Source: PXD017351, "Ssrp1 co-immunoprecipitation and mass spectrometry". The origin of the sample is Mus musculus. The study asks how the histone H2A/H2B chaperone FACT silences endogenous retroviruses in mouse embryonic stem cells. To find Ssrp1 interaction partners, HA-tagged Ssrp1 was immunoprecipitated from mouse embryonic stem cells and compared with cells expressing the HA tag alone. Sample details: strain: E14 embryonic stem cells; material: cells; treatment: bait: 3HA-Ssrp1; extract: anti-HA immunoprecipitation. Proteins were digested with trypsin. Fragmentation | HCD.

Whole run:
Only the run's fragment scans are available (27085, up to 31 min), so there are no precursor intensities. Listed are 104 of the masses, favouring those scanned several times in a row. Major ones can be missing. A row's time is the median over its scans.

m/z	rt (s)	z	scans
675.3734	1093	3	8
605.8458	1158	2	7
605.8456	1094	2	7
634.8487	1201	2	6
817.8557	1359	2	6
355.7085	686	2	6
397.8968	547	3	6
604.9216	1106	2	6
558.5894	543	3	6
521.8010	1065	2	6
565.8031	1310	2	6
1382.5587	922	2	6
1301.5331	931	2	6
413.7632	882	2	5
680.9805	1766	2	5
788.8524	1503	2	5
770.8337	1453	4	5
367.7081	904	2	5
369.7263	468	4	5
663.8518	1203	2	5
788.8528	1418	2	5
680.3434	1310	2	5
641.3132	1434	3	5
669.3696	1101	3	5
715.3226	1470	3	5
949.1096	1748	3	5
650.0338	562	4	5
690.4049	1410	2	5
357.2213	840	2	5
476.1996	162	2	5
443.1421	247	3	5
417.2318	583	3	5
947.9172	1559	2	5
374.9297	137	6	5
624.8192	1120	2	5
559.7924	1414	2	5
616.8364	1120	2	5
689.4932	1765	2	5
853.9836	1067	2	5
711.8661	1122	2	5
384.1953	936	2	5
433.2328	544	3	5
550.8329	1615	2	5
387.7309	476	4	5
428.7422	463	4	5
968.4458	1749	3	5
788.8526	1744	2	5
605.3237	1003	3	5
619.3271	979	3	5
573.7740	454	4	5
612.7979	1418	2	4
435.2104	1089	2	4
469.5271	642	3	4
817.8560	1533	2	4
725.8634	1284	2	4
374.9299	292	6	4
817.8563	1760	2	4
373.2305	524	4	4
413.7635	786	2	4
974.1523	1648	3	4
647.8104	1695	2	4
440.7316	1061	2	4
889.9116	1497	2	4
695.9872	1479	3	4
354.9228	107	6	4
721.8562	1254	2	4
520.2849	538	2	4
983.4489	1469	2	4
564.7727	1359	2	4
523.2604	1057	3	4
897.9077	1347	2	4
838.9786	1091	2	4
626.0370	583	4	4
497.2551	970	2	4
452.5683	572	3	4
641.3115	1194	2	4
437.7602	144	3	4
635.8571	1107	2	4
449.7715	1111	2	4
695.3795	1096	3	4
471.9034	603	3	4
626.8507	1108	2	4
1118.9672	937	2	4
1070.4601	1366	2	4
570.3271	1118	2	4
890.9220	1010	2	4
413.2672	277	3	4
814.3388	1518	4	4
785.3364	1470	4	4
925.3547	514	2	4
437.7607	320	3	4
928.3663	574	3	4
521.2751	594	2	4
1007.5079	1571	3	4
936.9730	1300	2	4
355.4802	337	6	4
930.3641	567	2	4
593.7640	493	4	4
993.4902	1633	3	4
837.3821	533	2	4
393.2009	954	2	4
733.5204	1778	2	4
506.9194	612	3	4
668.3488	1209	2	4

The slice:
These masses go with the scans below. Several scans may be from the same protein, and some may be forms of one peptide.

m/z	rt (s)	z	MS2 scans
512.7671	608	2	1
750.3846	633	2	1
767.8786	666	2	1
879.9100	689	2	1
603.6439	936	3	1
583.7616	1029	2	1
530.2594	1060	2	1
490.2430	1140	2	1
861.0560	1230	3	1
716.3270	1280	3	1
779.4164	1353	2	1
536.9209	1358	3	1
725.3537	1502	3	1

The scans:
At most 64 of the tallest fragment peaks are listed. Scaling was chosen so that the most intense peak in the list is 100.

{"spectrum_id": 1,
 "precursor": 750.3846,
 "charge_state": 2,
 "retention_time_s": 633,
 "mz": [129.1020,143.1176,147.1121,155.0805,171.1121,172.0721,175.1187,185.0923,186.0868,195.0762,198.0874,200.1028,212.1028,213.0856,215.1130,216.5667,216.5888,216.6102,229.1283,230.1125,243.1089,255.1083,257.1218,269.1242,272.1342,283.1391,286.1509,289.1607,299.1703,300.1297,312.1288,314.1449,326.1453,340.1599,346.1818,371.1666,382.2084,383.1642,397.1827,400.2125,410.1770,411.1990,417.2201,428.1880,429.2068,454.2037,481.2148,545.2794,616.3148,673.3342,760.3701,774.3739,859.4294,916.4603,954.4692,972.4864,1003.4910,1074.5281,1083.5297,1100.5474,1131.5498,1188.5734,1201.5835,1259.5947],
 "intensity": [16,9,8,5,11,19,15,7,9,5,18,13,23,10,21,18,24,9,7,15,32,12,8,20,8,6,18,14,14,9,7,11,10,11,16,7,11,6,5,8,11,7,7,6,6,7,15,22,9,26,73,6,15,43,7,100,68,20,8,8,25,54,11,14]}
What each peak is: 175.1187 (y1), 289.1607 (y2), 774.3739 (y7), 972.4864 (y9), 1100.5474 (y10), 1201.5835 (y11), 171.1121 (b2), 299.1703 (b3), 400.2125 (b4), 272.1342 (y2-NH3), 429.2068 (y8-H2O++), 954.4692 (y9-H2O), 1083.5297 (y10-NH3), 382.2084 (b4-H2O), 143.1176 (a2)
Top candidate: VAQTQPTGSNNINR, probability 99%

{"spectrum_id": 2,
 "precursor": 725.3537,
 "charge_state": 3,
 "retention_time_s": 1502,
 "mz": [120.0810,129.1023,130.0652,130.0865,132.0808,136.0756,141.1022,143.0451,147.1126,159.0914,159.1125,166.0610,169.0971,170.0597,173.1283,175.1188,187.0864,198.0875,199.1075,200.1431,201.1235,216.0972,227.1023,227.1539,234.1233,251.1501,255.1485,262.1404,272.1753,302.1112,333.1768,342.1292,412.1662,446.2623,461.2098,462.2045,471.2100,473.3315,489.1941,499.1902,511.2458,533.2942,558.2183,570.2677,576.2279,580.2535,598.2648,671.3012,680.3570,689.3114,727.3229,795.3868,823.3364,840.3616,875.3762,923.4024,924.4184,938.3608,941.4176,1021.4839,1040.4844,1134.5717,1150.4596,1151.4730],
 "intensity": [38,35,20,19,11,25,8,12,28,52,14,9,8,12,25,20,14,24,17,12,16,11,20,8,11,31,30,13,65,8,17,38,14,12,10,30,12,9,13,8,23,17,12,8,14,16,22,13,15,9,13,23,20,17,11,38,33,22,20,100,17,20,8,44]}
What each peak is: 147.1126 (y1), 262.1404 (y2), 333.1768 (y3), 446.2623 (y4), 533.2942 (y5), 680.3570 (y6), 795.3868 (y7), 924.4184 (y8), 1021.4839 (y9), 511.2458 (y9++), 1134.5717 (y10), 251.1501 (b2), 412.1662 (b3), 499.1902 (b4), 598.2648 (b5), 840.3616 (b7), 941.4176 (b8), 471.2100 (b8++), 1040.4844 (b9), 129.1023 (y1-H2O), 130.0865 (y1-NH3), 580.2535 (b5-H2O), 823.3364 (b7-NH3), 923.4024 (b8-H2O), 462.2045 (b8-H2O++), 570.2677 (a5), 173.1283 (TV-CO internal), 198.0875 (NT-H2O internal), 199.1075 (PE-CO internal), 201.1235 (TV internal), 216.0972 (NT internal), 227.1023 (PE internal), 342.1292 (PED internal), 489.1941 (PEDF internal), 576.2279 (PEDFS internal), 689.3114 (PEDFSI internal), 120.0810 (immonium F)
Top candidate: IHC[+58.0055]SVQNTVIPEDFSIADK, probability 90%

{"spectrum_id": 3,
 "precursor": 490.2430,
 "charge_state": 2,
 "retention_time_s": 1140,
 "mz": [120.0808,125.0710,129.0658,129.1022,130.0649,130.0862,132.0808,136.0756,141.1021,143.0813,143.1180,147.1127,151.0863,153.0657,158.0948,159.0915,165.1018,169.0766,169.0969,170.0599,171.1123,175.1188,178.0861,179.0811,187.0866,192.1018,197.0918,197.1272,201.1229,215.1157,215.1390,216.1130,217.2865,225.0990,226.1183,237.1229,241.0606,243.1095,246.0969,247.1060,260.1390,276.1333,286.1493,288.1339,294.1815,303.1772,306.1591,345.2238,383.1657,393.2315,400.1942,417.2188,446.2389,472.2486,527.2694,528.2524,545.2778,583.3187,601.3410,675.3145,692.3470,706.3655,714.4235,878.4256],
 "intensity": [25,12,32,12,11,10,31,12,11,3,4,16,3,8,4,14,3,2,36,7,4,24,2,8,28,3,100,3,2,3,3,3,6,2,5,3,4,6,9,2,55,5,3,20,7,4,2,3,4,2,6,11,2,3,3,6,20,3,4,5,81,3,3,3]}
What each peak is: 175.1188 (y1), 303.1772 (y2), 417.2188 (y3), 545.2778 (y4), 692.3470 (y5), 878.4256 (y6), 288.1339 (b2), 158.0948 (y1-NH3), 286.1493 (y2-NH3), 400.1942 (y3-NH3), 527.2694 (y4-H2O), 528.2524 (y4-NH3), 675.3145 (y5-NH3), 260.1390 (a2), 120.0808 (immonium F), 159.0915 (immonium W)
Top candidate: TWFQNQR, probability 99%

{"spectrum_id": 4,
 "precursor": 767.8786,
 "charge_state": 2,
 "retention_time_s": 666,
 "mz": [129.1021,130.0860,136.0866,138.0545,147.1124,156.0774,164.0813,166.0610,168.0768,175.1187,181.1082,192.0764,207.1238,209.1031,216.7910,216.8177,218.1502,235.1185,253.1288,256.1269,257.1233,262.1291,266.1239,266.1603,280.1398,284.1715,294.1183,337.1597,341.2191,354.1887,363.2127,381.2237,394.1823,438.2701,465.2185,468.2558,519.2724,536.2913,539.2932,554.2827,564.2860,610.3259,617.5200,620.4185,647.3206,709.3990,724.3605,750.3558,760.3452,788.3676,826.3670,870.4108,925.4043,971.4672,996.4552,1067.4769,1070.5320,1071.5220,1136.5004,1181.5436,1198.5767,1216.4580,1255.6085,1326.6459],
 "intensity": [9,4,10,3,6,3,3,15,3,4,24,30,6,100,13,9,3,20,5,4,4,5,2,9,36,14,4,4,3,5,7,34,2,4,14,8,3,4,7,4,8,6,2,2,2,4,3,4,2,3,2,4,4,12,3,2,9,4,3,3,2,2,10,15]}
What each peak is: 147.1124 (y1), 284.1715 (y2), 381.2237 (y3), 468.2558 (y4), 539.2932 (y5), 610.3259 (y6), 709.3990 (y7), 870.4108 (y8), 971.4672 (y9), 1070.5320 (y10), 1198.5767 (y11), 1255.6085 (y12), 1326.6459 (y13), 209.1031 (b2), 280.1398 (b3), 337.1597 (b4), 465.2185 (b5), 564.2860 (b6), 996.4552 (b10), 129.1021 (y1-H2O), 130.0860 (y1-NH3), 266.1603 (y2-H2O), 363.2127 (y3-H2O), 262.1291 (b3-H2O), 647.3206 (b7-H2O), 181.1082 (a2), 536.2913 (a6), 207.1238 (PH-CO internal), 235.1185 (PH internal), 256.1269 (ASP internal), 257.1233 (AGQ internal), 266.1239 (HAG internal), 394.1823 (HAGQ internal)
Top candidate: AHAGQVTC[+58.0055]VAASPHK, probability 90%

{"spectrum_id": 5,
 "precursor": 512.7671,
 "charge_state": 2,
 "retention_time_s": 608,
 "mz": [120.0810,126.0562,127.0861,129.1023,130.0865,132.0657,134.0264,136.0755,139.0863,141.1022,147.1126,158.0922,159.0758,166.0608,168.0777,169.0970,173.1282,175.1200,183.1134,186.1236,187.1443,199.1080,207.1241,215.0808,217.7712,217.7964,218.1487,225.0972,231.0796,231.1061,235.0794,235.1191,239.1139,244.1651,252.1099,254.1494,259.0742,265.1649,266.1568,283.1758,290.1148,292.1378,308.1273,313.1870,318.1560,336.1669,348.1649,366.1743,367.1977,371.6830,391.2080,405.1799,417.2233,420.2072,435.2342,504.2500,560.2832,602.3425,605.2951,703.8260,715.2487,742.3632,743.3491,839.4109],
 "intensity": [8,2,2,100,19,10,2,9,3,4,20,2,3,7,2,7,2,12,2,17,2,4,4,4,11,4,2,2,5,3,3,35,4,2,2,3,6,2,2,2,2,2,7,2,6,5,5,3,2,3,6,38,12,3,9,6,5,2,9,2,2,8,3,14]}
What each peak is: 147.1126 (y1), 308.1273 (y2), 405.1799 (y3), 504.2500 (y4), 605.2951 (y5), 371.6830 (y6++), 839.4109 (y7), 420.2072 (y7++), 186.1236 (b2), 283.1758 (b3), 129.1023 (y1-H2O), 130.0865 (y1-NH3), 290.1148 (y2-H2O), 169.0970 (b2-NH3), 265.1649 (b3-H2O), 602.3425 (b6-H2O), 318.1560 (PHT-H2O internal), 336.1669 (PHT internal), 435.2342 (PHTV internal)
Top candidate: GKPHTVPC[+58.0055]K, probability 90%

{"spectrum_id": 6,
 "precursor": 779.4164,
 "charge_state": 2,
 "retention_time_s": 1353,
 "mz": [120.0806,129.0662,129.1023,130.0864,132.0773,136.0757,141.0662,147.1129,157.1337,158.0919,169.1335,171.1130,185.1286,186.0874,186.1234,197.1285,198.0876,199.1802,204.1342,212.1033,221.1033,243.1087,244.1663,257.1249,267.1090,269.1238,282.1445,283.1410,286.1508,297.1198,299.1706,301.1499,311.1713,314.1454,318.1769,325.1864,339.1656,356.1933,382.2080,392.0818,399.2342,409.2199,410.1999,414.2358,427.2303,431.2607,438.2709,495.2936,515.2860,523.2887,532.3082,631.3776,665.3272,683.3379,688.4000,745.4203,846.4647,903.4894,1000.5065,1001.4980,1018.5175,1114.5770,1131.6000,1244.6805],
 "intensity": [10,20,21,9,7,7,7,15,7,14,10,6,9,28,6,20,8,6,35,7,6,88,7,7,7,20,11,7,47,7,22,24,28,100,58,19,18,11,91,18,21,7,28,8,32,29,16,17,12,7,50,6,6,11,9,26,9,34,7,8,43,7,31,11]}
What each peak is: no assignments
Top candidate: no reliable match

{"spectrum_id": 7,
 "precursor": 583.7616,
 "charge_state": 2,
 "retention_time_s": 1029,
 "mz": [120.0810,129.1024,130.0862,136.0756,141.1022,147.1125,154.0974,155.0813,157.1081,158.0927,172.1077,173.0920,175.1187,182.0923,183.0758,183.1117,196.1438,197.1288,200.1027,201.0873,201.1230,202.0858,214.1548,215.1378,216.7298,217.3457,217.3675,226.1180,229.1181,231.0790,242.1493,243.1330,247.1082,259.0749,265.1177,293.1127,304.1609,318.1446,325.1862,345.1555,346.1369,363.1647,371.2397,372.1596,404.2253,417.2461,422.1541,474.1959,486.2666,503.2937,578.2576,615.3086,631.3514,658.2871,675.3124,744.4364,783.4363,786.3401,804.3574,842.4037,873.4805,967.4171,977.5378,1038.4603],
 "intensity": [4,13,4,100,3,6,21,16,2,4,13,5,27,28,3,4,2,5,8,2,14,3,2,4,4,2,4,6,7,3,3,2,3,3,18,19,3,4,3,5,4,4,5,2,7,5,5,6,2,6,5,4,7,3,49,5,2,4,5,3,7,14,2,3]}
What each peak is: 175.1187 (y1), 304.1609 (y2), 417.2461 (y3), 578.2576 (y4), 675.3124 (y5), 804.3574 (y6), 967.4171 (y7), 1038.4603 (y8), 200.1027 (b2), 363.1647 (b3), 157.1081 (y1-H2O), 158.0927 (y1-NH3), 658.2871 (y5-NH3), 786.3401 (y6-H2O), 182.0923 (b2-H2O), 183.0758 (b2-NH3), 345.1555 (b3-H2O), 346.1369 (b3-NH3), 474.1959 (b4-H2O), 172.1077 (a2), 215.1378 (LE-CO internal), 231.0790 (PC[+58.0055]-CO internal), 243.1330 (LE internal), 259.0749 (PC[+58.0055] internal), 265.1177 (YE-CO internal), 293.1127 (YE internal), 372.1596 (PC[+58.0055]L internal), 136.0756 (immonium Y)
Top candidate: QAYEPC[+58.0055]LER, probability 90%

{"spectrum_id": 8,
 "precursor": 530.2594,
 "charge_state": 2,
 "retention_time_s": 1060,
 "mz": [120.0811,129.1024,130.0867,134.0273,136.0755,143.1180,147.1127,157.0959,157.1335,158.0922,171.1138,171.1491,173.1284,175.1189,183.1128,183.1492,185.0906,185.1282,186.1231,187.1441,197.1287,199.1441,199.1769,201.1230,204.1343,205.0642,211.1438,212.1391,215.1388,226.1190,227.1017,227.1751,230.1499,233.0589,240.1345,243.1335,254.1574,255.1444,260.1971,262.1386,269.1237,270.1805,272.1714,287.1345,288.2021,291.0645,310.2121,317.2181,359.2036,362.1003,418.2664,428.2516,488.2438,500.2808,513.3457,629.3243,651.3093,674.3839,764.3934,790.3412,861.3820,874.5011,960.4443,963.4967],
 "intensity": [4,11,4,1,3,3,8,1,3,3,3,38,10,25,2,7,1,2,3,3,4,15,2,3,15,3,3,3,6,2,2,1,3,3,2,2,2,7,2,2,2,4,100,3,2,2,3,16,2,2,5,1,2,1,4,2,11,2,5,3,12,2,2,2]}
What each peak is: 175.1189 (y1), 272.1714 (y2), 500.2808 (y4), 629.3243 (y5), 790.3412 (y6), 861.3820 (y7), 960.4443 (y8), 199.1441 (b2), 270.1805 (b3), 158.0922 (y1-NH3), 255.1444 (y2-NH3), 171.1491 (a2), 143.1180 (VA-CO internal), 171.1138 (VA internal), 205.0642 (AC[+58.0055]-CO internal), 215.1388 (EL-CO internal), 233.0589 (AC[+58.0055] internal), 243.1335 (EL internal), 291.0645 (C[+58.0055]E internal), 362.1003 (AC[+58.0055]E internal)
Top candidate: VVAC[+58.0055]ELDPR, probability 90%

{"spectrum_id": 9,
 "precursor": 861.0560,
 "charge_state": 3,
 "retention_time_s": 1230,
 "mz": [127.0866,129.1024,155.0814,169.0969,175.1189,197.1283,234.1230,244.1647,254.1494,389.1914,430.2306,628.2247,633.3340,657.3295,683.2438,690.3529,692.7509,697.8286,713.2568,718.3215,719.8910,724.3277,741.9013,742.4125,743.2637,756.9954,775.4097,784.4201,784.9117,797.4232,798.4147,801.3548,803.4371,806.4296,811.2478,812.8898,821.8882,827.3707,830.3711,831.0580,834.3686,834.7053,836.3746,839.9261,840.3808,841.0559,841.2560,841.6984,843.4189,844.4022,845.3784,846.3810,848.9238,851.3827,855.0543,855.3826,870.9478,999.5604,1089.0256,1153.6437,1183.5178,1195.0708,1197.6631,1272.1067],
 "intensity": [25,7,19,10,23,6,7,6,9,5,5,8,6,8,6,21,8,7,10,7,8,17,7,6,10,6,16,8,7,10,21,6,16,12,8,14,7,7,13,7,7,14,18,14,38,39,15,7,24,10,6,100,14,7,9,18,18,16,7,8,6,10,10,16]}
What each peak is: no assignments
Top candidate: not identified

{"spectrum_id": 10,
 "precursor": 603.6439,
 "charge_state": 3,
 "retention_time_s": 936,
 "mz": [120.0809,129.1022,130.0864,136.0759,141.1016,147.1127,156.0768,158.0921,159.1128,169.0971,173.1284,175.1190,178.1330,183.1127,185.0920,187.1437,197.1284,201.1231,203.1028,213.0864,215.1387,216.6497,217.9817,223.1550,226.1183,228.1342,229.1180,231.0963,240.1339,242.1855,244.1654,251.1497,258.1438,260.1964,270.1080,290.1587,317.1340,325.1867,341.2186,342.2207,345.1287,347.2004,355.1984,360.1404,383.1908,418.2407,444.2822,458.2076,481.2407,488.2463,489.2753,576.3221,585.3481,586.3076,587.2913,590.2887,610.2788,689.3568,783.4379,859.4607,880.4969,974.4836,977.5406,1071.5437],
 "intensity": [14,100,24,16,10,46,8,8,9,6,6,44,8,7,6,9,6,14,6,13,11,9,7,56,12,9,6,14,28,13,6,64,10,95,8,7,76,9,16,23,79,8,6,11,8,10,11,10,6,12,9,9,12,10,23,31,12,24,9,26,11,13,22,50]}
What each peak is: 175.1190 (y1), 347.2004 (y3), 590.2887 (y5), 689.3568 (y6), 859.4607 (y8), 974.4836 (y9), 1071.5437 (y10), 251.1497 (b2), 481.2407 (b4), 610.2788 (b5), 158.0921 (y1-NH3), 223.1550 (a2), 270.1080 (PDG internal), 355.1984 (EKP internal), 360.1404 (TEE internal), 383.1908 (PDGL internal)
Top candidate: HLTEEKPDGLVNEATR, probability 99%

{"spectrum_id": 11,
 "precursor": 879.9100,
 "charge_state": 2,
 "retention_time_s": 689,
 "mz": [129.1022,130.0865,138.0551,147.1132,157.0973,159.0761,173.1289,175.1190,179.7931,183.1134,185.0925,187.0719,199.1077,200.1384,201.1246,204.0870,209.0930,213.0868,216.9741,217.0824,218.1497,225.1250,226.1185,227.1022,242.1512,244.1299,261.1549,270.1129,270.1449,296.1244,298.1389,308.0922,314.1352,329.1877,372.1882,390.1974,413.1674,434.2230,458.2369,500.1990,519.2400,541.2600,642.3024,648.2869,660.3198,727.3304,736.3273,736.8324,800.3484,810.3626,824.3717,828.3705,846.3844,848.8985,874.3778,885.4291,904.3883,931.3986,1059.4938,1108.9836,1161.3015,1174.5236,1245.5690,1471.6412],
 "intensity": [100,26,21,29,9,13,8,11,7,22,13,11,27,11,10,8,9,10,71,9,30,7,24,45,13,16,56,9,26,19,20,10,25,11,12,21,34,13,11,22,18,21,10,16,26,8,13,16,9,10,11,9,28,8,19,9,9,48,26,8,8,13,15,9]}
What each peak is: 147.1132 (y1), 261.1549 (y2), 390.1974 (y3), 519.2400 (y4), 648.2869 (y5), 874.3778 (y7), 931.3986 (y8), 1059.4938 (y9), 1174.5236 (y10), 1245.5690 (y11), 1471.6412 (y13), 736.3273 (y13++), 201.1246 (b2), 885.4291 (b9), 129.1022 (y1-H2O), 130.0865 (y1-NH3), 244.1299 (y2-NH3), 372.1882 (y3-H2O), 727.3304 (y13-H2O++), 183.1134 (b2-H2O), 270.1449 (b3-H2O), 173.1289 (a2), 296.1244 (SPE-H2O internal), 298.1389 (PEA internal), 314.1352 (SPE internal), 413.1674 (PEAD internal), 541.2600 (PEADK internal), 736.8324 (y13++ isotope)
Top candidate: LSSPEADKGPEEEENK, probability 99%

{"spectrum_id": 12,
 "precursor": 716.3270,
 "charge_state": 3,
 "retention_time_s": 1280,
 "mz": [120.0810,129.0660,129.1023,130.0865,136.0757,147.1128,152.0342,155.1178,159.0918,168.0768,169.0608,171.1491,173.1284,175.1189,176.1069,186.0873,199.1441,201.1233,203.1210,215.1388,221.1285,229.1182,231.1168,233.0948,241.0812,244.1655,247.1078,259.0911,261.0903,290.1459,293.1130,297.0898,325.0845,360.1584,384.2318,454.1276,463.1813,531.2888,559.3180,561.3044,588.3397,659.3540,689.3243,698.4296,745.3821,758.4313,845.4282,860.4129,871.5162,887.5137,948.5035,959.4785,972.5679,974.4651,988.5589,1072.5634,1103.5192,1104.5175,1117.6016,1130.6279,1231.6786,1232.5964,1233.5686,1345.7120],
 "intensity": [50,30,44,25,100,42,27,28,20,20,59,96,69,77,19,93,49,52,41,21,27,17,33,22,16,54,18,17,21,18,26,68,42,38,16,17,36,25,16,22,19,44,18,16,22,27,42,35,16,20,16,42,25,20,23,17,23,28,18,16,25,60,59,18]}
What each peak is: 147.1128 (y1), 244.1655 (y2), 561.3044 (y5), 887.5137 (y8), 988.5589 (y9), 1117.6016 (y10), 1345.7120 (y12), 186.0873 (b2), 129.1023 (y1-H2O), 130.0865 (y1-NH3), 168.0768 (b2-H2O), 169.0608 (b2-NH3), 454.1276 (C[+58.0055]YE internal), 136.0757 (immonium Y)
Top candidate: GQYC[+58.0055]YELDETAVRPGYPK, probability 90%
Probable co-eluting peptide: VVEEEWQQIDR [z=2] - 175.1189 (y1), 199.1441 (b2), 290.1459 (y2), 531.2888 (y4), 845.4282 (y6), 974.4651 (y7), 1103.5192 (y8)

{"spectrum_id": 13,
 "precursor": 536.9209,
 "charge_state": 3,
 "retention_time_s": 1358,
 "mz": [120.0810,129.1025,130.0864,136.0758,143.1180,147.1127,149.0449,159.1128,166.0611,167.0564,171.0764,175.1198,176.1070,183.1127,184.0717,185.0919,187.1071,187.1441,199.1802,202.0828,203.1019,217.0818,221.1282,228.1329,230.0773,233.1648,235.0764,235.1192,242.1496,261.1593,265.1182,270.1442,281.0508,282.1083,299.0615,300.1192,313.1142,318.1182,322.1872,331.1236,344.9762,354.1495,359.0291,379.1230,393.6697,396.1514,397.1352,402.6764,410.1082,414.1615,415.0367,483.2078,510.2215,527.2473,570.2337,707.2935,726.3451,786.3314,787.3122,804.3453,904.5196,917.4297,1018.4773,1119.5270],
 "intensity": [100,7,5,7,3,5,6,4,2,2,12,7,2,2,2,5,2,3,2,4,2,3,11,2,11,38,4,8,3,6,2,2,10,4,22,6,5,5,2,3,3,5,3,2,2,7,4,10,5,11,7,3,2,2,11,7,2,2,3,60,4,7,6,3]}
What each peak is: 175.1198 (y1), 322.1872 (y2), 570.2337 (y4), 707.2935 (y5), 354.1495 (y5++), 804.3453 (y6), 402.6764 (y6++), 917.4297 (y7), 1018.4773 (y8), 1119.5270 (y9), 261.1593 (b2), 786.3314 (y6-H2O), 787.3122 (y6-NH3), 393.6697 (y6-H2O++), 233.1648 (a2), 185.0919 (TT-H2O internal), 202.0828 (ND-CO internal), 203.1019 (TT internal), 217.0818 (DT internal), 228.1329 (LN internal), 230.0773 (ND internal), 235.1192 (PH internal), 313.1142 (NDT-H2O internal), 331.1236 (NDT internal), 120.0810 (immonium F)
Top candidate: FLNDTTLPHSC[+58.0055]FR, probability 90%

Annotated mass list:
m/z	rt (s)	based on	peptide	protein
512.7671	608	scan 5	GKPHTVPC[+58.0055]K	Rps2
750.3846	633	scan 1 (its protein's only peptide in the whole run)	VAQTQPTGSNNINR	Epb41l4a (rests on one peptide)
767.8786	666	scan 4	AHAGQVTC[+58.0055]VAASPHK	Wdr77
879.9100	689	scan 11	LSSPEADKGPEEEENK	Nanog
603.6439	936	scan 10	HLTEEKPDGLVNEATR	Zng1
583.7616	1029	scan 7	QAYEPC[+58.0055]LER	Myo1b
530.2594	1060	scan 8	VVAC[+58.0055]ELDPR	Dimt1
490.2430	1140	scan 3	TWFQNQR	Nanog
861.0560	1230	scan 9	unassigned	-
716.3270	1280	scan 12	GQYC[+58.0055]YELDETAVRPGYPK	Vtn
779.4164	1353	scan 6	unassigned	-
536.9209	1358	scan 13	FLNDTTLPHSC[+58.0055]FR	Myo1b
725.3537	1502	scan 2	IHC[+58.0055]SVQNTVIPEDFSIADK	Dimt1

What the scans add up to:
- Scans 2 and 8: 2 peptides of Dimethyladenosine transferase (Dimt1, Q9D0D4). These scans cover residues 81-89 and 257-275 of its 313 residues.
- Scans 3 and 11: 2 peptides of Homeobox protein NANOG (Nanog, Q80Z64). These scans cover residues 76-91 and 142-148 of its 305 residues.
- Scans 7 and 13: 2 peptides of Unconventional myosin-Ib (Myo1b, P46735). These scans cover residues 499-511 and 636-644 of its 1107 residues.